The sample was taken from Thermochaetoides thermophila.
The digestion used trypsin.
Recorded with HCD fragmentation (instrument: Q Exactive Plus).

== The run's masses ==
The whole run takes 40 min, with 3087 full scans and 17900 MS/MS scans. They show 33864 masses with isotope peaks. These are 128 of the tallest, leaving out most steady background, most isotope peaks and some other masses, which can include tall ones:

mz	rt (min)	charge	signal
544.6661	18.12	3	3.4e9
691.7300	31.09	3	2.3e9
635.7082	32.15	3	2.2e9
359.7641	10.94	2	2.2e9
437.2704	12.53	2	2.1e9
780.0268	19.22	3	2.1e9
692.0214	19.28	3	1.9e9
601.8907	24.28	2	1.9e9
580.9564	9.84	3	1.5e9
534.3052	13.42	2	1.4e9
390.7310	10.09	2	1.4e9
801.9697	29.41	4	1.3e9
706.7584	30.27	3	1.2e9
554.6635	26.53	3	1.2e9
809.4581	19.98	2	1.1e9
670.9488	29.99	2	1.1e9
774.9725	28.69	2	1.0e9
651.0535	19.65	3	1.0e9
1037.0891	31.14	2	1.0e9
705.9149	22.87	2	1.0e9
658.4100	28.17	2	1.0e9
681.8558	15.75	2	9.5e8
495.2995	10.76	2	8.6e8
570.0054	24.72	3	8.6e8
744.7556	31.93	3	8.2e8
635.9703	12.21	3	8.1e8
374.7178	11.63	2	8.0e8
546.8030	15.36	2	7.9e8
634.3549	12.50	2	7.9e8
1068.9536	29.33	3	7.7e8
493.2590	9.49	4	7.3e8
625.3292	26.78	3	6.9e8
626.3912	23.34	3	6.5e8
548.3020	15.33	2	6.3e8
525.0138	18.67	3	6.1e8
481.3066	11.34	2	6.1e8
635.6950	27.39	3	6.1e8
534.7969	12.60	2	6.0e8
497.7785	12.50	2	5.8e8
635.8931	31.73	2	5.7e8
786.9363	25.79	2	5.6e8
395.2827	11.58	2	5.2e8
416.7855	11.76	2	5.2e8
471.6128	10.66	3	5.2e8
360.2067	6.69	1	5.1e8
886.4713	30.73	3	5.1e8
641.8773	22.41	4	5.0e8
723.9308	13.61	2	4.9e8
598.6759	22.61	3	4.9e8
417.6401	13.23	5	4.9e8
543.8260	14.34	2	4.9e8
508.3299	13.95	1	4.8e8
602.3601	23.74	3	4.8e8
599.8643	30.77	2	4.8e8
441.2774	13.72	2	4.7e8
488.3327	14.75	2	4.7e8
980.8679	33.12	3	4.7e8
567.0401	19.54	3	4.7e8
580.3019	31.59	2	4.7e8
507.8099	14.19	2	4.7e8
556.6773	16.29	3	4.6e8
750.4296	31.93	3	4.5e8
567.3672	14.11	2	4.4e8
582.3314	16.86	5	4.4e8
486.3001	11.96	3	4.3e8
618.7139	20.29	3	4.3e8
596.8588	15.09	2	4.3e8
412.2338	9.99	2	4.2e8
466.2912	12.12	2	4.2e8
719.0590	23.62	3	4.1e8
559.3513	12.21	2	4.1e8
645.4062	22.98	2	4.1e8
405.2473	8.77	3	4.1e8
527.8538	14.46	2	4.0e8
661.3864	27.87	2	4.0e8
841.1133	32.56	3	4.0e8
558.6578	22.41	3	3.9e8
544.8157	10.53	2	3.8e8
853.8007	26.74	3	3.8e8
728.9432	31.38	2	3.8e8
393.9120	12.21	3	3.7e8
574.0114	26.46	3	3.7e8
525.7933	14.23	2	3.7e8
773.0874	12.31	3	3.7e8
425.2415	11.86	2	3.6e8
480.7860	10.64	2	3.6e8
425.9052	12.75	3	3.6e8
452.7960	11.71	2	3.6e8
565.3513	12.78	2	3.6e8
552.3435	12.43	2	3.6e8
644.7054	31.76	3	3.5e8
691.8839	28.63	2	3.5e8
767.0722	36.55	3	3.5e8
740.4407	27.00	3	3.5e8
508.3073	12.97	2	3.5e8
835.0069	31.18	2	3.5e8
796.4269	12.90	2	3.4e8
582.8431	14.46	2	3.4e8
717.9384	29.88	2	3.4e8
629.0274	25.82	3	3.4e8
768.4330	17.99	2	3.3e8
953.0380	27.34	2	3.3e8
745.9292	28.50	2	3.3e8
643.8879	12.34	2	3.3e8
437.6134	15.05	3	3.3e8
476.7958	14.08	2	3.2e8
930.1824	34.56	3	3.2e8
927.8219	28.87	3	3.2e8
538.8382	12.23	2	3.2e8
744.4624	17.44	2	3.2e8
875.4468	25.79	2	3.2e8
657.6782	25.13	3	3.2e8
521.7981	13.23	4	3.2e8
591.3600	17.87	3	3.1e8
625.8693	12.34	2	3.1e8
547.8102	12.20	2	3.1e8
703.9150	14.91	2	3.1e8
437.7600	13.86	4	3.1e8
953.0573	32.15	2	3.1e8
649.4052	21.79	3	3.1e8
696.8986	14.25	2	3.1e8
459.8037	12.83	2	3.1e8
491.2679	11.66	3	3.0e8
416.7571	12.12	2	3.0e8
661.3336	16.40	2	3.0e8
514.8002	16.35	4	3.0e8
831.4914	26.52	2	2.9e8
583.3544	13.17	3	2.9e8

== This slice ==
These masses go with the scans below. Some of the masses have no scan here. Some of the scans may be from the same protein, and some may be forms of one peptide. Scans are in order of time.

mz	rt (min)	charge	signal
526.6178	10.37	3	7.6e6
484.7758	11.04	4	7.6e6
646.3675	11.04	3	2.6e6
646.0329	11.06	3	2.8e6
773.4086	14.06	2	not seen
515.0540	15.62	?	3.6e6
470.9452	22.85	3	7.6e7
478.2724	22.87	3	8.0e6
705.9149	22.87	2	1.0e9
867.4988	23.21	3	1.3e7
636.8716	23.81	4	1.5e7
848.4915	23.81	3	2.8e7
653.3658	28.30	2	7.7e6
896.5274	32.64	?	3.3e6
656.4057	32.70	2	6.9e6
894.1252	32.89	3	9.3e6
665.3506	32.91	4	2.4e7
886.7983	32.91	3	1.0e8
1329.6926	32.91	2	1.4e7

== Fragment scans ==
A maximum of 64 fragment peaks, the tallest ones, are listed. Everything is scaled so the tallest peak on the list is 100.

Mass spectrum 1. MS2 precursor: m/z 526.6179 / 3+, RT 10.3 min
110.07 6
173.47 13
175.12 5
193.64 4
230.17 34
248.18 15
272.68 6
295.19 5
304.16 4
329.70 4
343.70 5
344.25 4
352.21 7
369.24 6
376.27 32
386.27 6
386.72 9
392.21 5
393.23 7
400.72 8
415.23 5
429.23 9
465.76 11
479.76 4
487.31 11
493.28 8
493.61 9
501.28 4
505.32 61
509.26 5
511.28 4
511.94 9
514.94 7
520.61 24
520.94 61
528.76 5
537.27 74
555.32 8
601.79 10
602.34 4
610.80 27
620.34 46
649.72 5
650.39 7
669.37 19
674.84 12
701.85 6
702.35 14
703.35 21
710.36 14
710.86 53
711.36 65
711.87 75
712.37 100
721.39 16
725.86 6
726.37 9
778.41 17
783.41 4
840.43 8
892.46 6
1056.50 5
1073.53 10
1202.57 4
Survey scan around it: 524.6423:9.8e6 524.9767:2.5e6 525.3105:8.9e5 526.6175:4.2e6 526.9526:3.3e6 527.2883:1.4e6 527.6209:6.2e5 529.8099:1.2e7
Shortlist:
1) (tmt)-RWNNGTDEK(tmt): 0.99
Peak labels:
110.07 6 ?
173.47 13 ?
175.12 5 ?
193.64 4 b1²⁺
230.17 34 intact tag
248.18 15 ?
272.68 6 ?
295.19 5 ?
304.16 4 ?
329.70 4 ?
343.70 5 b3²⁺
344.25 4 ?
352.21 7 ?
369.24 6 ?
376.27 32 y1
386.27 6 b1
386.72 9 ?
392.21 5 b4-NH3²⁺
393.23 7 ?
400.72 8 b4²⁺
415.23 5 ?
429.23 9 b5²⁺
465.76 11 ?
479.76 4 b6²⁺
487.31 11 y2-H2O
493.28 8 ?
493.61 9 ?
501.28 4 ?
505.32 61 y2
509.26 5 ?
511.28 4 ?
511.94 9 ?
514.94 7 ?
520.61 24 prec-H2O³⁺
520.94 61 prec-NH3³⁺
528.76 5 b7-NH3²⁺
537.27 74 b7²⁺
555.32 8 b2-NH3
601.79 10 b8²⁺
602.34 4 y3-H2O
610.80 27 ?
620.34 46 y3
649.72 5 ?
650.39 7 ?
669.37 19 b3-NH3
674.84 12 ?
701.85 6 ?
702.35 14 ?
703.35 21 ?
710.36 14 ?
710.86 53 ?
711.36 65 ?
711.87 75 ?
712.37 100 ?
721.39 16 y4
725.86 6 ?
726.37 9 ?
778.41 17 y5
783.41 4 b4-NH3
840.43 8 b5-NH3
892.46 6 y6
1056.50 5 b7-NH3
1073.53 10 b7
1202.57 4 b8

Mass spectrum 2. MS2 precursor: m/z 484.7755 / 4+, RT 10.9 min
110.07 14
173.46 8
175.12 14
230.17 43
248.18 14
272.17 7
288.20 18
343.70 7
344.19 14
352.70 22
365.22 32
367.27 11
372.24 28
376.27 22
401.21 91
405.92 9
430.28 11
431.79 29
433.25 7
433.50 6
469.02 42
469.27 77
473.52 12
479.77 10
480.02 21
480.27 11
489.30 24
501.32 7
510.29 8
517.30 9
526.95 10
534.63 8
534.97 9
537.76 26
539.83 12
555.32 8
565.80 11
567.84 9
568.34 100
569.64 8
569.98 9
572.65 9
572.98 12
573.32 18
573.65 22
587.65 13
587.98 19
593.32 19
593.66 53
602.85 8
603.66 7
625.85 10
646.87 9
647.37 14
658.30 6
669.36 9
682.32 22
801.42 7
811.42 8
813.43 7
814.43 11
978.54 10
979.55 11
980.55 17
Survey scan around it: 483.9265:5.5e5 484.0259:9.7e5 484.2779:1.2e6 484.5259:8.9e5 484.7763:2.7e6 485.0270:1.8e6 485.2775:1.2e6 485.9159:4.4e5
Shortlist:
1) (tmt)-RWNN(deam)GTDEK(tmt)K(tmt): 0.99
Peak labels:
110.07 14 ?
173.46 8 ?
175.12 14 ?
230.17 43 intact tag
248.18 14 ?
272.17 7 ?
288.20 18 ?
343.70 7 b3²⁺
344.19 14 ?
352.70 22 ?
365.22 32 ?
367.27 11 y2²⁺
372.24 28 ?
376.27 22 y1
401.21 91 b4²⁺
405.92 9 ?
430.28 11 ?
431.79 29 y3²⁺
433.25 7 ?
433.50 6 ?
469.02 42 ?
469.27 77 ?
473.52 12 ?
479.77 10 ?
480.02 21 ?
480.27 11 prec-H2O⁴⁺
489.30 24 y4²⁺
501.32 7 ?
510.29 8 ?
517.30 9 ?
526.95 10 ?
534.63 8 ?
534.97 9 ?
537.76 26 b7²⁺
539.83 12 y5²⁺
555.32 8 b2-NH3
565.80 11 ?
567.84 9 ?
568.34 100 y6²⁺
569.64 8 ?
569.98 9 ?
572.65 9 ?
572.98 12 ?
573.32 18 ?
573.65 22 ?
587.65 13 ?
587.98 19 ?
593.32 19 ?
593.66 53 ?
602.85 8 ?
603.66 7 ?
625.85 10 y7²⁺
646.87 9 ?
647.37 14 ?
658.30 6 ?
669.36 9 b3-NH3
682.32 22 ?
801.42 7 b4
811.42 8 ?
813.43 7 ?
814.43 11 ?
978.54 10 ?
979.55 11 ?
980.55 17 ?

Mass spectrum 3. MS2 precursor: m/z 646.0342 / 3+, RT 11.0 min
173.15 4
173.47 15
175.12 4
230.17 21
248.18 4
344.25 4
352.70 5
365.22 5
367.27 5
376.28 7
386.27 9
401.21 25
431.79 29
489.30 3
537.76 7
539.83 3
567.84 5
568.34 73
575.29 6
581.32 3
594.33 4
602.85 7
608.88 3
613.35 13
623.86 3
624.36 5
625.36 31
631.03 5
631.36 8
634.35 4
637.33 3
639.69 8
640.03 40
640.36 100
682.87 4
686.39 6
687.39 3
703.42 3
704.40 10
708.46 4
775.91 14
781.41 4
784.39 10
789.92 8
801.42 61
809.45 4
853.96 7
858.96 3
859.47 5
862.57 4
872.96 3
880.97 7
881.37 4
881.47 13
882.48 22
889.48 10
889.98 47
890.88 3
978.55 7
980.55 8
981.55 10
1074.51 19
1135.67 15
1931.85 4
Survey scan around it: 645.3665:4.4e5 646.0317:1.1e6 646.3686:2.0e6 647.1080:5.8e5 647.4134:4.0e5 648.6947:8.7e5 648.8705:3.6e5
Same neutral mass as scan 2, in a different charge state and at about the same time. Shared peaks include that scan's b4²⁺, b7²⁺, y1, y2²⁺, y3²⁺, y4²⁺, y5²⁺ and y6²⁺.
Shortlist:
1) (tmt)-RWNN(deam)GTDEK(tmt)K(tmt): 0.99
Peak labels:
173.15 4 ?
173.47 15 ?
175.12 4 ?
230.17 21 intact tag
248.18 4 ?
344.25 4 ?
352.70 5 ?
365.22 5 ?
367.27 5 y2²⁺
376.28 7 y1
386.27 9 b1
401.21 25 b4²⁺
431.79 29 y3²⁺
489.30 3 y4²⁺
537.76 7 b7²⁺
539.83 3 y5²⁺
567.84 5 ?
568.34 73 y6²⁺
575.29 6 ?
581.32 3 ?
594.33 4 ?
602.85 7 ?
608.88 3 ?
613.35 13 ?
623.86 3 ?
624.36 5 ?
625.36 31 ?
631.03 5 ?
631.36 8 ?
634.35 4 ?
637.33 3 ?
639.69 8 ?
640.03 40 prec-H2O³⁺
640.36 100 prec-NH3³⁺
682.87 4 y8²⁺
686.39 6 b3
687.39 3 ?
703.42 3 ?
704.40 10 ?
708.46 4 ?
775.91 14 y9²⁺
781.41 4 ?
784.39 10 b4-NH3
789.92 8 ?
801.42 61 b4
809.45 4 ?
853.96 7 ?
858.96 3 ?
859.47 5 ?
862.57 4 y3
872.96 3 ?
880.97 7 ?
881.37 4 ?
881.47 13 ?
882.48 22 ?
889.48 10 ?
889.98 47 ?
890.88 3 ?
978.55 7 ?
980.55 8 ?
981.55 10 ?
1074.51 19 b7
1135.67 15 y6
1931.85 4 ?

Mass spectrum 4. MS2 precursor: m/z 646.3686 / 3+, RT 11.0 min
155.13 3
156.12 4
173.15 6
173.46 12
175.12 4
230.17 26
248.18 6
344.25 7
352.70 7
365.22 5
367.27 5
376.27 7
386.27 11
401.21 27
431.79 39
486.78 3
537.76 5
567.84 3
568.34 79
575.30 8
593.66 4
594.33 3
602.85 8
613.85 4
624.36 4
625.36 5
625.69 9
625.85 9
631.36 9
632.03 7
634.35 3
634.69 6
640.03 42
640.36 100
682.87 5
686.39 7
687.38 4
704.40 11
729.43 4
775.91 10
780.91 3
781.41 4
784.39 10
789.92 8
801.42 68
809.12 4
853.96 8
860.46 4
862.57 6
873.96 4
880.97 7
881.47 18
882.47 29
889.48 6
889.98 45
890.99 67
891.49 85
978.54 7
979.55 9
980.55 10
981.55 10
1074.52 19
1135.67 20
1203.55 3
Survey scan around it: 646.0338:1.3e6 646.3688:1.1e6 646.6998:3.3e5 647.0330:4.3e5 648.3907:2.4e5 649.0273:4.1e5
Shortlist:
1) (tmt)-RWNN(deam)GTDEK(tmt)K(tmt) with an M+1 precursor: 0.90
Peak labels:
155.13 3 ?
156.12 4 ?
173.15 6 ?
173.46 12 ?
175.12 4 ?
230.17 26 intact tag
248.18 6 ?
344.25 7 ?
352.70 7 ?
365.22 5 ?
367.27 5 y2²⁺
376.27 7 y1
386.27 11 b1
401.21 27 b4²⁺
431.79 39 y3²⁺
486.78 3 ?
537.76 5 b7²⁺
567.84 3 ?
568.34 79 y6²⁺
575.30 8 ?
593.66 4 ?
594.33 3 ?
602.85 8 ?
613.85 4 ?
624.36 4 ?
625.36 5 ?
625.69 9 ?
625.85 9 y7²⁺
631.36 9 ?
632.03 7 ?
634.35 3 ?
634.69 6 ?
640.03 42 prec-H2O³⁺
640.36 100 prec-NH3³⁺
682.87 5 y8²⁺
686.39 7 b3
687.38 4 ?
704.40 11 ?
729.43 4 ?
775.91 10 y9²⁺
780.91 3 b9²⁺
781.41 4 b9²⁺ 13C
784.39 10 b4-NH3
789.92 8 ?
801.42 68 b4
809.12 4 ?
853.96 8 ?
860.46 4 ?
862.57 6 y3
873.96 4 ?
880.97 7 ?
881.47 18 ?
882.47 29 ?
889.48 6 ?
889.98 45 ?
890.99 67 ?
891.49 85 ?
978.54 7 ?
979.55 9 ?
980.55 10 ?
981.55 10 ?
1074.52 19 b7
1135.67 20 y6
1203.55 3 b8

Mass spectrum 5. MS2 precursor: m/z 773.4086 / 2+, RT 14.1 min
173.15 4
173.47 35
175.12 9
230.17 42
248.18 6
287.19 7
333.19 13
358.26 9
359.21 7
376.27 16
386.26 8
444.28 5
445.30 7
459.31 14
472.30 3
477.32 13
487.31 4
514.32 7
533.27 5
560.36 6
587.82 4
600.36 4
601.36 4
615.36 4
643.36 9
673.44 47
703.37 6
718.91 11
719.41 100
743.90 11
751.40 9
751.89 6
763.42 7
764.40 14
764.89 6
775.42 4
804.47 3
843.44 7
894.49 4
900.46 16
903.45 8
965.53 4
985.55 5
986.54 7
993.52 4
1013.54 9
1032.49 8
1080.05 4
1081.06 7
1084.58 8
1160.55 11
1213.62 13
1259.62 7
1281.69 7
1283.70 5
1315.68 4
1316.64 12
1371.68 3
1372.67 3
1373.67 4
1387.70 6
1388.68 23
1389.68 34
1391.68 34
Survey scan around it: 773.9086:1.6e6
Shortlist:
1) (tmt)-GVQEEAGLAETGR: 0.99
Peak labels:
173.15 4 ?
173.47 35 ?
175.12 9 y1
230.17 42 intact tag
248.18 6 ?
287.19 7 b1
333.19 13 y3
358.26 9 a2
359.21 7 ?
376.27 16 ?
386.26 8 b2
444.28 5 ?
445.30 7 ?
459.31 14 ?
472.30 3 ?
477.32 13 ?
487.31 4 ?
514.32 7 b3
533.27 5 y5
560.36 6 ?
587.82 4 ?
600.36 4 ?
601.36 4 ?
615.36 4 a4
643.36 9 b4
673.44 47 ?
703.37 6 y7
718.91 11 ?
719.41 100 ?
743.90 11 ?
751.40 9 ?
751.89 6 ?
763.42 7 ?
764.40 14 prec-H2O²⁺
764.89 6 prec-NH3²⁺
775.42 4 ?
804.47 3 ?
843.44 7 b6
894.49 4 ?
900.46 16 b7
903.45 8 y9
965.53 4 ?
985.55 5 a8
986.54 7 ?
993.52 4 ?
1013.54 9 b8
1032.49 8 y10
1080.05 4 ?
1081.06 7 ?
1084.58 8 b9
1160.55 11 y11
1213.62 13 b10
1259.62 7 y12
1281.69 7 ?
1283.70 5 ?
1315.68 4 ?
1316.64 12 ?
1371.68 3 b12
1372.67 3 b12 13C
1373.67 4 b12 13C2
1387.70 6 ?
1388.68 23 ?
1389.68 34 ?
1391.68 34 ?

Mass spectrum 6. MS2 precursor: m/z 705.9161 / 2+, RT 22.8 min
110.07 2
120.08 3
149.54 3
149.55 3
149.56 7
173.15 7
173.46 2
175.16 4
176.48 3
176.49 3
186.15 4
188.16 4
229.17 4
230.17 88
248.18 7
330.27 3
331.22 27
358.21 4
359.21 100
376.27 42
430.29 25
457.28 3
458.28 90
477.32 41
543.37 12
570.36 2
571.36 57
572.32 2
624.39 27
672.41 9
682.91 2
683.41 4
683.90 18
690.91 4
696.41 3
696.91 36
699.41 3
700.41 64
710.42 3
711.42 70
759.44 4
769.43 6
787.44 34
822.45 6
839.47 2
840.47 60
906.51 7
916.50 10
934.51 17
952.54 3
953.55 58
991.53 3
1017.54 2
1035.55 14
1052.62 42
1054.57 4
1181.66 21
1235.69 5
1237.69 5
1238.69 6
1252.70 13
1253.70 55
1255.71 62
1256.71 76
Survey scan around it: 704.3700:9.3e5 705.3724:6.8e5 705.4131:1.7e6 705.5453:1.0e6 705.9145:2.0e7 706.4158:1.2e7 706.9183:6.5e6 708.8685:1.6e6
Shortlist:
1) (tmt)-EVIESFTK(tmt): 0.99
Peak labels:
110.07 2 ?
120.08 3 Imm-F
149.54 3 ?
149.55 3 ?
149.56 7 ?
173.15 7 ?
173.46 2 ?
175.16 4 ?
176.48 3 ?
176.49 3 ?
186.15 4 ?
188.16 4 ?
229.17 4 ?
230.17 88 intact tag
248.18 7 ?
330.27 3 ?
331.22 27 a1
358.21 4 ?
359.21 100 b1
376.27 42 y1
430.29 25 a2
457.28 3 ?
458.28 90 b2
477.32 41 y2
543.37 12 a3
570.36 2 ?
571.36 57 b3
572.32 2 ?
624.39 27 y3
672.41 9 a4
682.91 2 ?
683.41 4 ?
683.90 18 ?
690.91 4 ?
696.41 3 ?
696.91 36 prec-H2O²⁺
699.41 3 ?
700.41 64 b4
710.42 3 ?
711.42 70 y4
759.44 4 a5
769.43 6 b5-H2O
787.44 34 b5
822.45 6 y5-H2O
839.47 2 ?
840.47 60 y5
906.51 7 a6
916.50 10 b6-H2O
934.51 17 b6
952.54 3 ?
953.55 58 y6
991.53 3 ?
1017.54 2 b7-H2O
1035.55 14 b7
1052.62 42 y7
1054.57 4 ?
1181.66 21 ?
1235.69 5 ?
1237.69 5 ?
1238.69 6 ?
1252.70 13 ?
1253.70 55 ?
1255.71 62 ?
1256.71 76 ?

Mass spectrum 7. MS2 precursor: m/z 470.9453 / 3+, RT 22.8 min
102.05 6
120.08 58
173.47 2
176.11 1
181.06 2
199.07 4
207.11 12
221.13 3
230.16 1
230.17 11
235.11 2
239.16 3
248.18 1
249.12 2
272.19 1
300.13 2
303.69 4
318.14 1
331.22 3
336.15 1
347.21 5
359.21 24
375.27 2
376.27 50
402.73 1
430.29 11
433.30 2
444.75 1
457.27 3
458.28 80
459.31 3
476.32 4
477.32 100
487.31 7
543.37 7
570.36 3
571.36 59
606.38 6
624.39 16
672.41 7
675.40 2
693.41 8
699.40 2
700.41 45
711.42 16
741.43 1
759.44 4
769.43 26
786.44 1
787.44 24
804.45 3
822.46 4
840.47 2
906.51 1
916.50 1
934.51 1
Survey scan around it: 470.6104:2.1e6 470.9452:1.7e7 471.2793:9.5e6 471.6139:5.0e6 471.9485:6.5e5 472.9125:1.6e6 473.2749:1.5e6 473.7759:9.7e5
The same neutral mass as scan 6, at another charge and at about the same time. The peaks in common include that scan's b4, b5, b6, y1, y2, y3, y4 and y5.
Shortlist:
1) (tmt)-EVIESFTK(tmt): 0.99
Peak labels:
102.05 6 Imm-E
120.08 58 Imm-F
173.47 2 ?
176.11 1 ?
181.06 2 ?
199.07 4 ?
207.11 12 int. SF-CO
221.13 3 int. FT-CO
230.16 1 y2-H2O²⁺
230.17 11 intact tag
235.11 2 int. SF
239.16 3 y2²⁺
248.18 1 ?
249.12 2 int. FT
272.19 1 ?
300.13 2 ?
303.69 4 y3-H2O²⁺
318.14 1 int. SFT-H2O
331.22 3 a1
336.15 1 int. SFT
347.21 5 y4-H2O²⁺
359.21 24 b1
375.27 2 ?
376.27 50 y1
402.73 1 ?
430.29 11 a2
433.30 2 ?
444.75 1 ?
457.27 3 ?
458.28 80 b2
459.31 3 y2-H2O
476.32 4 ?
477.32 100 y2
487.31 7 ?
543.37 7 a3
570.36 3 ?
571.36 59 b3
606.38 6 y3-H2O
624.39 16 y3
672.41 7 a4
675.40 2 ?
693.41 8 y4-H2O
699.40 2 ?
700.41 45 b4
711.42 16 y4
741.43 1 ?
759.44 4 a5
769.43 26 b5-H2O
786.44 1 ?
787.44 24 b5
804.45 3 ?
822.46 4 y5-H2O
840.47 2 y5
906.51 1 a6
916.50 1 b6-H2O
934.51 1 b6

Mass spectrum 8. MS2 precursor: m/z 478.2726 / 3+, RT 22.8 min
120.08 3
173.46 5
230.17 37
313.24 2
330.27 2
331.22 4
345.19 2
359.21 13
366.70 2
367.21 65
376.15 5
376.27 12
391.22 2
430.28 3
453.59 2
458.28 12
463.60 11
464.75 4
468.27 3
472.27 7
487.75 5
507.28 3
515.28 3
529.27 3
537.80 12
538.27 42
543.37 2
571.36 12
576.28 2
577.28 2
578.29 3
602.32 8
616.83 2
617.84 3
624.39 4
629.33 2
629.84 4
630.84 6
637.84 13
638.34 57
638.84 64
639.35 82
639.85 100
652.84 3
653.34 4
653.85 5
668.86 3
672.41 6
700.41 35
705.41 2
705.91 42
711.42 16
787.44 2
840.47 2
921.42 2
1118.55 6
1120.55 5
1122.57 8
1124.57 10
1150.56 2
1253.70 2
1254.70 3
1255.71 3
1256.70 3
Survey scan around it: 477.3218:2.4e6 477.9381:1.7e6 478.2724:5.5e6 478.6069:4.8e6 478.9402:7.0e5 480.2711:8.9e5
Shortlist:
1) (tmt)-EVIESFTK(tmt) + a sodium ion in place of a proton (+21.982 Da) (site open): 0.40
Peak labels:
120.08 3 Imm-F
173.46 5 ?
230.17 37 intact tag
313.24 2 ?
330.27 2 ?
331.22 4 a1
345.19 2 ?
359.21 13 b1
366.70 2 ?
367.21 65 ?
376.15 5 ?
376.27 12 y1
391.22 2 ?
430.28 3 a2
453.59 2 ?
458.28 12 b2
463.60 11 ?
464.75 4 ?
468.27 3 ?
472.27 7 prec-H2O³⁺
487.75 5 ?
507.28 3 ?
515.28 3 ?
529.27 3 ?
537.80 12 y7²⁺
538.27 42 ?
543.37 2 a3
571.36 12 b3
576.28 2 ?
577.28 2 ?
578.29 3 ?
602.32 8 ?
616.83 2 ?
617.84 3 ?
624.39 4 y3
629.33 2 ?
629.84 4 ?
630.84 6 ?
637.84 13 ?
638.34 57 ?
638.84 64 ?
639.35 82 ?
639.85 100 ?
652.84 3 ?
653.34 4 ?
653.85 5 ?
668.86 3 ?
672.41 6 ?
700.41 35 ?
705.41 2 ?
705.91 42 ?
711.42 16 y4
787.44 2 ?
840.47 2 ?
921.42 2 ?
1118.55 6 ?
1120.55 5 ?
1122.57 8 ?
1124.57 10 ?
1150.56 2 ?
1253.70 2 ?
1254.70 3 ?
1255.71 3 ?
1256.70 3 ?

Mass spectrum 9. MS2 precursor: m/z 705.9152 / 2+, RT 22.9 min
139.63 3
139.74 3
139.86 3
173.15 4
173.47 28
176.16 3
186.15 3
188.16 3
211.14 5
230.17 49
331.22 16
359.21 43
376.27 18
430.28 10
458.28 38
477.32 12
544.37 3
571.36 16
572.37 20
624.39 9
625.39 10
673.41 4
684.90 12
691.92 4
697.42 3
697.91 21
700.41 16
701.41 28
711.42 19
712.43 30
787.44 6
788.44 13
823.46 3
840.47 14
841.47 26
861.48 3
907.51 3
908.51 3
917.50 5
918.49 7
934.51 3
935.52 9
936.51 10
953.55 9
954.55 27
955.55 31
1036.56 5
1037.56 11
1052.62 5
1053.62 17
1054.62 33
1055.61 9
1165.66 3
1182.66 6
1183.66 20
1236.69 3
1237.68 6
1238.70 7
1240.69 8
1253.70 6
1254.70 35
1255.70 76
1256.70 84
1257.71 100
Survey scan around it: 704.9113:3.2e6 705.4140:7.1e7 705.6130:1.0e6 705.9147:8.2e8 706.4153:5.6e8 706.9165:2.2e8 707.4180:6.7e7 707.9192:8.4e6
The same neutral mass as scan 7, at another charge and at about the same time. The peaks in common include scan 7's b4, b5, b6, y1, y2, y3, y4 and y5.
Shortlist:
1) (tmt)-EVIESFTK(tmt): 0.99
Peak labels:
139.63 3 ?
139.74 3 ?
139.86 3 ?
173.15 4 ?
173.47 28 ?
176.16 3 ?
186.15 3 ?
188.16 3 ?
211.14 5 ?
230.17 49 intact tag
331.22 16 a1
359.21 43 b1
376.27 18 y1
430.28 10 a2
458.28 38 b2
477.32 12 y2
544.37 3 ?
571.36 16 b3
572.37 20 ?
624.39 9 y3
625.39 10 ?
673.41 4 ?
684.90 12 ?
691.92 4 ?
697.42 3 ?
697.91 21 ?
700.41 16 b4
701.41 28 ?
711.42 19 y4
712.43 30 ?
787.44 6 b5
788.44 13 ?
823.46 3 ?
840.47 14 y5
841.47 26 ?
861.48 3 ?
907.51 3 ?
908.51 3 ?
917.50 5 ?
918.49 7 ?
934.51 3 b6
935.52 9 ?
936.51 10 y6-NH3
953.55 9 y6
954.55 27 ?
955.55 31 ?
1036.56 5 ?
1037.56 11 ?
1052.62 5 y7
1053.62 17 ?
1054.62 33 ?
1055.61 9 ?
1165.66 3 ?
1182.66 6 ?
1183.66 20 ?
1236.69 3 ?
1237.68 6 ?
1238.70 7 ?
1240.69 8 ?
1253.70 6 ?
1254.70 35 ?
1255.70 76 ?
1256.70 84 ?
1257.71 100 ?

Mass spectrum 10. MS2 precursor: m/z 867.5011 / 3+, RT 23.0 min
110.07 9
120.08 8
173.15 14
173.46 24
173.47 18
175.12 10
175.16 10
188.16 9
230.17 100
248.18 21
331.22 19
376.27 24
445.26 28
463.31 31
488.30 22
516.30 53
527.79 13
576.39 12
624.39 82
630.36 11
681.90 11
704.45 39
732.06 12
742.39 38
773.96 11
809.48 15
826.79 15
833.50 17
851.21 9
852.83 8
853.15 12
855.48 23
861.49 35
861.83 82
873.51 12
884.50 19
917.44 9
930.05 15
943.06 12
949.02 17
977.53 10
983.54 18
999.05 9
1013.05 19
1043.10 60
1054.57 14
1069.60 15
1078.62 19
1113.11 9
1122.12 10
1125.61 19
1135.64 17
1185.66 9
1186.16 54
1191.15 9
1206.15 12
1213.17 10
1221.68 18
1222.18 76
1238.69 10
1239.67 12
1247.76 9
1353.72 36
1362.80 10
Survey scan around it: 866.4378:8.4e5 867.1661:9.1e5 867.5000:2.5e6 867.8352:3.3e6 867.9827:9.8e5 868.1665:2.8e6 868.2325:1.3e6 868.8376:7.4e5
Shortlist:
1) (tmt)-TNAPEIQAAIDK(tmt)E(cam)GAISK(tmt): 0.65
2) (tmt)-TNAPEIQAAID(cam)K(tmt)EGAISK(tmt): 0.25
Too few site-determining ions to place the modification firmly.
Peak labels, taking the likeliest candidate:
110.07 9 ?
120.08 8 ?
173.15 14 ?
173.46 24 ?
173.47 18 ?
175.12 10 ?
175.16 10 ?
188.16 9 ?
230.17 100 intact tag
248.18 21 ?
331.22 19 b1
376.27 24 y1
445.26 28 b2
463.31 31 y2
488.30 22 a3
516.30 53 b3
527.79 13 ?
576.39 12 y3
624.39 82 y7²⁺
630.36 11 ?
681.90 11 y8²⁺
704.45 39 y5
732.06 12 ?
742.39 38 b5
773.96 11 y10²⁺
809.48 15 y11²⁺
826.79 15 ?
833.50 17 ?
851.21 9 ?
852.83 8 ?
853.15 12 ?
855.48 23 b6
861.49 35 prec-H2O³⁺
861.83 82 prec-NH3³⁺
873.51 12 y12²⁺
884.50 19 ?
917.44 9 ?
930.05 15 y13²⁺
943.06 12 ?
949.02 17 b13²⁺
977.53 10 b14²⁺
983.54 18 b7
999.05 9 ?
1013.05 19 b15²⁺
1043.10 60 y15²⁺
1054.57 14 b8
1069.60 15 b16²⁺
1078.62 19 y16²⁺
1113.11 9 b17²⁺
1122.12 10 ?
1125.61 19 b9
1135.64 17 y17²⁺
1185.66 9 ?
1186.16 54 ?
1191.15 9 ?
1206.15 12 ?
1213.17 10 ?
1221.68 18 ?
1222.18 76 ?
1238.69 10 b10
1239.67 12 ?
1247.76 9 y7
1353.72 36 b11
1362.80 10 y8

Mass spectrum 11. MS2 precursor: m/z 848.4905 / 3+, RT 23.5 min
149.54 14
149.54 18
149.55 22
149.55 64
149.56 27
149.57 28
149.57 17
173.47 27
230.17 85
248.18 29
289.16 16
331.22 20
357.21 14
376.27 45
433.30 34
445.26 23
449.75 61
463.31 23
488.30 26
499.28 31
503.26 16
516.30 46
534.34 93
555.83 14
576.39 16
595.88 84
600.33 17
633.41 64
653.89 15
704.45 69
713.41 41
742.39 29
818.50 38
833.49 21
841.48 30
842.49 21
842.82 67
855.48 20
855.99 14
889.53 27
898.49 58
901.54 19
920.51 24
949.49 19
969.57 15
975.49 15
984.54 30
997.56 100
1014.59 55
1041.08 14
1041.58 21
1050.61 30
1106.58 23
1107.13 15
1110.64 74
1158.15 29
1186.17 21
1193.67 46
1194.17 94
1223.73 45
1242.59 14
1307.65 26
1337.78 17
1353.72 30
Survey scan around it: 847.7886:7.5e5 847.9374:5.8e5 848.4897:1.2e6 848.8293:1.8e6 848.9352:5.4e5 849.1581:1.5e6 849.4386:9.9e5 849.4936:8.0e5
Shortlist:
1) (tmt)-TNAPEIQAAIDK(tmt)EGAISK(tmt): 0.98
Peak labels:
149.54 14 ?
149.54 18 ?
149.55 22 ?
149.55 64 ?
149.56 27 ?
149.57 28 ?
149.57 17 ?
173.47 27 ?
230.17 85 intact tag
248.18 29 ?
289.16 16 ?
331.22 20 b1
357.21 14 ?
376.27 45 y1
433.30 34 ?
445.26 23 b2
449.75 61 ?
463.31 23 y2
488.30 26 a3
499.28 31 ?
503.26 16 ?
516.30 46 b3
534.34 93 ?
555.83 14 ?
576.39 16 y3
595.88 84 y7²⁺
600.33 17 ?
633.41 64 ?
653.89 15 ?
704.45 69 y5
713.41 41 ?
742.39 29 b5
818.50 38 ?
833.49 21 y6
841.48 30 ?
842.49 21 prec-H2O³⁺
842.82 67 prec-NH3³⁺
855.48 20 b6
855.99 14 b12²⁺
889.53 27 ?
898.49 58 ?
901.54 19 y13²⁺
920.51 24 b13²⁺
949.49 19 ?
969.57 15 ?
975.49 15 ?
984.54 30 b15²⁺
997.56 100 ?
1014.59 55 y15²⁺
1041.08 14 b16²⁺
1041.58 21 y16-NH3²⁺
1050.61 30 ?
1106.58 23 ?
1107.13 15 y17²⁺
1110.64 74 ?
1158.15 29 ?
1186.17 21 ?
1193.67 46 ?
1194.17 94 ?
1223.73 45 ?
1242.59 14 ?
1307.65 26 ?
1337.78 17 ?
1353.72 30 b11

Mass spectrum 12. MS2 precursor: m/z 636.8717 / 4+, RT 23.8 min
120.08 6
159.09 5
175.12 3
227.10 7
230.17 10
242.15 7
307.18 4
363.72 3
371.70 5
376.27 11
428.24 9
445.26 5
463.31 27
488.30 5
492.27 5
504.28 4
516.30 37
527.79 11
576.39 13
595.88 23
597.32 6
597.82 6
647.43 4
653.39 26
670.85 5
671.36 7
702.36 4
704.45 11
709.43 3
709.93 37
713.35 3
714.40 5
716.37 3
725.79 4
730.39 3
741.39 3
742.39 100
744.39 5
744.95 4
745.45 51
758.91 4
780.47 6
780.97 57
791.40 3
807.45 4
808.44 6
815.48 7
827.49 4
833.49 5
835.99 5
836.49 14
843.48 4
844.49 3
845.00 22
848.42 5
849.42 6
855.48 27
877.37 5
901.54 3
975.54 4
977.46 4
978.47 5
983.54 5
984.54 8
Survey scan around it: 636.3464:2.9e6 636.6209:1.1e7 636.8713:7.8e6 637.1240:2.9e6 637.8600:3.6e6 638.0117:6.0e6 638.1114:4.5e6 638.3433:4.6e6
Shortlist:
1) (tmt)-TNAPEIQAAIDK(tmt)EGAISK(tmt) with an M+1 precursor: 0.99
Peak labels:
120.08 6 ?
159.09 5 ?
175.12 3 ?
227.10 7 int. PE
230.17 10 intact tag
242.15 7 int. IQ
307.18 4 ?
363.72 3 ?
371.70 5 ?
376.27 11 y1
428.24 9 ?
445.26 5 b2
463.31 27 y2
488.30 5 a3
492.27 5 ?
504.28 4 ?
516.30 37 b3
527.79 11 ?
576.39 13 y3
595.88 23 y7²⁺
597.32 6 ?
597.82 6 ?
647.43 4 y4
653.39 26 y8²⁺
670.85 5 ?
671.36 7 ?
702.36 4 ?
704.45 11 y5
709.43 3 ?
709.93 37 y9²⁺
713.35 3 ?
714.40 5 a5
716.37 3 ?
725.79 4 ?
730.39 3 ?
741.39 3 ?
742.39 100 b5
744.39 5 ?
744.95 4 ?
745.45 51 y10²⁺
758.91 4 ?
780.47 6 ?
780.97 57 y11²⁺
791.40 3 ?
807.45 4 ?
808.44 6 ?
815.48 7 y6-H2O
827.49 4 a6
833.49 5 y6
835.99 5 y12-H2O²⁺
836.49 14 y12-NH3²⁺
843.48 4 ?
844.49 3 ?
845.00 22 y12²⁺
848.42 5 ?
849.42 6 ?
855.48 27 b6
877.37 5 ?
901.54 3 y13²⁺
975.54 4 b15-H2O²⁺
977.46 4 ?
978.47 5 ?
983.54 5 b7
984.54 8 b15²⁺

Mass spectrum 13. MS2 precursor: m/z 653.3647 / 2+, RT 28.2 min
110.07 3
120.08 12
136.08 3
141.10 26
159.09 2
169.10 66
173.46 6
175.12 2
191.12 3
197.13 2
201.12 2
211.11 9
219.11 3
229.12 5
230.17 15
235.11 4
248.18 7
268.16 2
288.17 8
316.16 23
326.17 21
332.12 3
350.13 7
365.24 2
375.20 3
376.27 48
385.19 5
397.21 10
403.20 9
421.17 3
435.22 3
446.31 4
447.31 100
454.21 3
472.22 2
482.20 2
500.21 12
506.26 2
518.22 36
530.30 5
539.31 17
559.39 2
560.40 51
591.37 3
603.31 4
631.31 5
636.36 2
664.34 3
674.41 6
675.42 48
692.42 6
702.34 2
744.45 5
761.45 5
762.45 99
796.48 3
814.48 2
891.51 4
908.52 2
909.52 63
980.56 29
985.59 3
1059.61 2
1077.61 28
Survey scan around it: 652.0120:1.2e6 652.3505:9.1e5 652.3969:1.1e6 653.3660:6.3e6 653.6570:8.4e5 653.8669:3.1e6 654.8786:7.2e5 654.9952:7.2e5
Shortlist:
1) (ac)-SVPAFSDIAK(tmt): 0.99
Peak labels:
110.07 3 ?
120.08 12 Imm-F
136.08 3 ?
141.10 26 int. PA-CO
159.09 2 ?
169.10 66 int. PA
173.46 6 ?
175.12 2 ?
191.12 3 int. AF-CO
197.13 2 int. VP
201.12 2 a2
211.11 9 b2-H2O
219.11 3 int. AF
229.12 5 b2
230.17 15 intact tag
235.11 4 int. FS
248.18 7 ?
268.16 2 int. VPA
288.17 8 ?
316.16 23 int. PAF
326.17 21 b3
332.12 3 int. FSD-H2O
350.13 7 int. FSD
365.24 2 ?
375.20 3 ?
376.27 48 y1
385.19 5 ?
397.21 10 b4
403.20 9 int. PAFS
421.17 3 int. AFSD
435.22 3 ?
446.31 4 ?
447.31 100 y2
454.21 3 ?
472.22 2 ?
482.20 2 ?
500.21 12 ?
506.26 2 ?
518.22 36 int. PAFSD
530.30 5 y8-H2O²⁺
539.31 17 y8²⁺
559.39 2 ?
560.40 51 y3
591.37 3 ?
603.31 4 a6
631.31 5 b6
636.36 2 ?
664.34 3 ?
674.41 6 ?
675.42 48 y4
692.42 6 ?
702.34 2 ?
744.45 5 y5-H2O
761.45 5 ?
762.45 99 y5
796.48 3 ?
814.48 2 ?
891.51 4 y6-H2O
908.52 2 ?
909.52 63 y6
980.56 29 y7
985.59 3 ?
1059.61 2 y8-H2O
1077.61 28 y8

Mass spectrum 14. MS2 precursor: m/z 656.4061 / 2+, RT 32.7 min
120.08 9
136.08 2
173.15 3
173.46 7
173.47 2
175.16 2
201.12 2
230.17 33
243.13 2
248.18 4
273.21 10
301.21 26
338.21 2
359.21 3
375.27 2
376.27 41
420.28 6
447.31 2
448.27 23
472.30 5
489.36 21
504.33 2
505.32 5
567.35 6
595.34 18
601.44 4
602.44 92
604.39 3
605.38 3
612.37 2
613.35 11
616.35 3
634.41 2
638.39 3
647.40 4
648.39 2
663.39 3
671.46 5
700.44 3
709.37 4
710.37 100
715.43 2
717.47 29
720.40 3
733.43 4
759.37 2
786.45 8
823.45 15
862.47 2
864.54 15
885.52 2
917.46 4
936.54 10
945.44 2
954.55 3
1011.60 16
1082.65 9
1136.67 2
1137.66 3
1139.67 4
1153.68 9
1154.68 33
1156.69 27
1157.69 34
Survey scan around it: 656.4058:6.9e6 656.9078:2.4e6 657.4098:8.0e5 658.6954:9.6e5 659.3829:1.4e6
Shortlist:
1) (tmt)-AFFDLLK(tmt): 0.99
Peak labels:
120.08 9 Imm-F
136.08 2 ?
173.15 3 ?
173.46 7 ?
173.47 2 ?
175.16 2 ?
201.12 2 ?
230.17 33 intact tag
243.13 2 ?
248.18 4 ?
273.21 10 a1
301.21 26 b1
338.21 2 ?
359.21 3 ?
375.27 2 ?
376.27 41 y1
420.28 6 a2
447.31 2 ?
448.27 23 b2
472.30 5 ?
489.36 21 y2
504.33 2 ?
505.32 5 ?
567.35 6 a3
595.34 18 b3
601.44 4 ?
602.44 92 y3
604.39 3 ?
605.38 3 ?
612.37 2 ?
613.35 11 ?
616.35 3 ?
634.41 2 ?
638.39 3 ?
647.40 4 prec-H2O²⁺
648.39 2 ?
663.39 3 ?
671.46 5 ?
700.44 3 y4-NH3
709.37 4 ?
710.37 100 b4
715.43 2 ?
717.47 29 y4
720.40 3 ?
733.43 4 ?
759.37 2 ?
786.45 8 ?
823.45 15 b5
862.47 2 ?
864.54 15 y5
885.52 2 ?
917.46 4 ?
936.54 10 b6
945.44 2 ?
954.55 3 ?
1011.60 16 y6
1082.65 9 ?
1136.67 2 ?
1137.66 3 ?
1139.67 4 ?
1153.68 9 ?
1154.68 33 ?
1156.69 27 ?
1157.69 34 ?

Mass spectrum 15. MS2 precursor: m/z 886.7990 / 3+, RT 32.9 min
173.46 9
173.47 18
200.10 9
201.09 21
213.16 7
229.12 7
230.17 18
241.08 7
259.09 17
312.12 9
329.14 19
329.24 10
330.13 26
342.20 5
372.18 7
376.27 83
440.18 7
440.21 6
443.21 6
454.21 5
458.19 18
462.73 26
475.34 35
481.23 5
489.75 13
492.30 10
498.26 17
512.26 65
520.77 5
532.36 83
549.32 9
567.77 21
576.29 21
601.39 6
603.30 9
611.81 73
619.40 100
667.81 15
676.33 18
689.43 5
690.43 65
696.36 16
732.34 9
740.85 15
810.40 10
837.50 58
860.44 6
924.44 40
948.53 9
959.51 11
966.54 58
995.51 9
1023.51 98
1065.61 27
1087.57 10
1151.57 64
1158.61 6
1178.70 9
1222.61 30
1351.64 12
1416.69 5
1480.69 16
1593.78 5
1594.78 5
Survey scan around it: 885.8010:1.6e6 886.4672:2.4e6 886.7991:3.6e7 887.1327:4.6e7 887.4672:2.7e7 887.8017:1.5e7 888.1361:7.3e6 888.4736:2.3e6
Shortlist:
1) (tmt)-VYGM(ox)NNVQAEELVEFASGVK(tmt): 0.99
Peak labels:
173.46 9 ?
173.47 18 ?
200.10 9 int. QA
201.09 21 int. AE
213.16 7 int. LV
229.12 7 int. VE
230.17 18 intact tag
241.08 7 int. EE-H2O
259.09 17 int. EE
312.12 9 int. AEE-H2O
329.14 19 int. QAE
329.24 10 b1
330.13 26 int. AEE
342.20 5 int. ELV
372.18 7 int. EEL
376.27 83 y1
440.18 7 ?
440.21 6 ?
443.21 6 int. AEEL
454.21 5 ?
458.19 18 int. QAEE
462.73 26 ?
475.34 35 y2
481.23 5 ?
489.75 13 ?
492.30 10 b2
498.26 17 ?
512.26 65 ?
520.77 5 ?
532.36 83 y3
549.32 9 b3
567.77 21 ?
576.29 21 ?
601.39 6 y4-H2O
603.30 9 ?
611.81 73 ?
619.40 100 y4
667.81 15 ?
676.33 18 ?
689.43 5 ?
690.43 65 y5
696.36 16 b4
732.34 9 ?
740.85 15 ?
810.40 10 b5
837.50 58 y6
860.44 6 b6-CH4SO
924.44 40 b6
948.53 9 y7-H2O
959.51 11 b7-CH4SO
966.54 58 y7
995.51 9 a7
1023.51 98 b7
1065.61 27 y8
1087.57 10 b8-CH4SO
1151.57 64 b8
1158.61 6 b9-CH4SO
1178.70 9 y9
1222.61 30 b9
1351.64 12 b10
1416.69 5 b11-CH4SO
1480.69 16 b11
1593.78 5 b12
1594.78 5 b12 13C

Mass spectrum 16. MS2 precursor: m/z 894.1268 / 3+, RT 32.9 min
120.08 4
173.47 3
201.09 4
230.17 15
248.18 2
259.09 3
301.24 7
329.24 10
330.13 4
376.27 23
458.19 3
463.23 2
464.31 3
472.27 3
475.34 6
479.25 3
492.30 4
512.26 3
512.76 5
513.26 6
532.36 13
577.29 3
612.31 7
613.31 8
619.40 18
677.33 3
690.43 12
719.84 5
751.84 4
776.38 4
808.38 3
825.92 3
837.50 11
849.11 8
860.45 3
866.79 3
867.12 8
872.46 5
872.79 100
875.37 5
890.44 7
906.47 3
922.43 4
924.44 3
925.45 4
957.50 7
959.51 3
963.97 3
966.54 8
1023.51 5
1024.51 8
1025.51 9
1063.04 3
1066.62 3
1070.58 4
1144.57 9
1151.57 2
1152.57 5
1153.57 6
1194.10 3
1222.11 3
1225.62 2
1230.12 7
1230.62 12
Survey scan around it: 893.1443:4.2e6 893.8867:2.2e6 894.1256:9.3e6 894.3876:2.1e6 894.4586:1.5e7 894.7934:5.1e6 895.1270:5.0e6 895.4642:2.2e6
Against scan 15, the neutral mass is about 21.98 Da heavier. Recurring here: scan 15's b8, y1, y2, y3, y4, y5, y6 and y7.
Shortlist:
1) (tmt)-VYGM(ox)NNVQAEELVEFASGVK(tmt) and a sodium ion in place of a proton (+21.982 Da), position not fixed by the fragments: 0.90
Peak labels:
120.08 4 Imm-F
173.47 3 ?
201.09 4 ?
230.17 15 intact tag
248.18 2 ?
259.09 3 ?
301.24 7 a1
329.24 10 b1
330.13 4 ?
376.27 23 y1
458.19 3 ?
463.23 2 ?
464.31 3 a2
472.27 3 ?
475.34 6 y2
479.25 3 ?
492.30 4 b2
512.26 3 ?
512.76 5 ?
513.26 6 ?
532.36 13 y3
577.29 3 ?
612.31 7 ?
613.31 8 ?
619.40 18 y4
677.33 3 ?
690.43 12 y5
719.84 5 ?
751.84 4 ?
776.38 4 ?
808.38 3 ?
825.92 3 ?
837.50 11 y6
849.11 8 ?
860.45 3 b6-CH4SO
866.79 3 ?
867.12 8 ?
872.46 5 ?
872.79 100 prec-CH4SO³⁺
875.37 5 ?
890.44 7 ?
906.47 3 ?
922.43 4 ?
924.44 3 b6
925.45 4 ?
957.50 7 ?
959.51 3 b7-CH4SO
963.97 3 ?
966.54 8 y7
1023.51 5 b7
1024.51 8 ?
1025.51 9 ?
1063.04 3 ?
1066.62 3 ?
1070.58 4 ?
1144.57 9 ?
1151.57 2 b8
1152.57 5 ?
1153.57 6 ?
1194.10 3 ?
1222.11 3 ?
1225.62 2 ?
1230.12 7 ?
1230.62 12 ?

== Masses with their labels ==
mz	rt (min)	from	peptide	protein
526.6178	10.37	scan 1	(tmt)-RWNNGTDEK(tmt)	ATP synthase subunit alpha (G0SHR7)
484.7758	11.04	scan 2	(tmt)-RWNN(deam)GTDEK(tmt)K(tmt)	ATP synthase subunit alpha (G0SHR7)
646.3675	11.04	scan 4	(tmt)-RWNN(deam)GTDEK(tmt)K(tmt) with an M+1 precursor	ATP synthase subunit alpha (G0SHR7)
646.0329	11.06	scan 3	(tmt)-RWNN(deam)GTDEK(tmt)K(tmt)	ATP synthase subunit alpha (G0SHR7)
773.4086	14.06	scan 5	(tmt)-GVQEEAGLAETGR	ATP synthase subunit alpha (G0SHR7)
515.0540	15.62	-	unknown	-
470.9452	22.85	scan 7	(tmt)-EVIESFTK(tmt)	ATP synthase subunit alpha (G0SHR7)
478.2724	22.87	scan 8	(tmt)-EVIESFTK(tmt) and a sodium ion in place of a proton (+21.982 Da), position not fixed by the fragments (only a guess)	ATP synthase subunit alpha (G0SHR7), if the peptide is right
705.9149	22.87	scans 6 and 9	(tmt)-EVIESFTK(tmt)	ATP synthase subunit alpha (G0SHR7)
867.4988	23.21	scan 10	(tmt)-TNAPEIQAAIDK(tmt)E(cam)GAISK(tmt) (site uncertain)	ATP synthase subunit alpha (G0SHR7)
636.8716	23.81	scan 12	(tmt)-TNAPEIQAAIDK(tmt)EGAISK(tmt) with an M+1 precursor	ATP synthase subunit alpha (G0SHR7)
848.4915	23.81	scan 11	(tmt)-TNAPEIQAAIDK(tmt)EGAISK(tmt)	ATP synthase subunit alpha (G0SHR7)
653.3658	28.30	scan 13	(ac)-SVPAFSDIAK(tmt)	Mitochondrial outer membrane protein porin (G0SEB1)
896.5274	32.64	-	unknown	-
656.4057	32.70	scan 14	(tmt)-AFFDLLK(tmt)	Mitochondrial outer membrane protein porin (G0SEB1)
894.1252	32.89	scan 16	(tmt)-VYGM(ox)NNVQAEELVEFASGVK(tmt) with a sodium ion in place of a proton (+21.982 Da) (unlocalised)	ATP synthase subunit alpha (G0SHR7)
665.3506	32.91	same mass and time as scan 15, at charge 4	(tmt)-VYGM(ox)NNVQAEELVEFASGVK(tmt)	ATP synthase subunit alpha (G0SHR7)
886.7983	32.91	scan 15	(tmt)-VYGM(ox)NNVQAEELVEFASGVK(tmt)	ATP synthase subunit alpha (G0SHR7)
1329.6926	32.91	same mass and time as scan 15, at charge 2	(tmt)-VYGM(ox)NNVQAEELVEFASGVK(tmt)	ATP synthase subunit alpha (G0SHR7)

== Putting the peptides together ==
- Scans 1, 2, 3, 4, 5, 6, 7, 9, 10, 11, 12, 15 and 16: 6 peptides of ATP synthase subunit alpha (CTHT_0073120, G0SHR7, Chaetomium thermophilum). These scans cover residues 59-71, 82-101, 229-238, 515-532 and 540-547 of its 552 residues. Scan 8 may belong here too.
- Scans 13 and 14: 2 peptides of Mitochondrial outer membrane protein porin (CTHT_0063120, G0SEB1, Chaetomium thermophilum). These scans cover residues 2-11 and 126-132 of its 283 residues.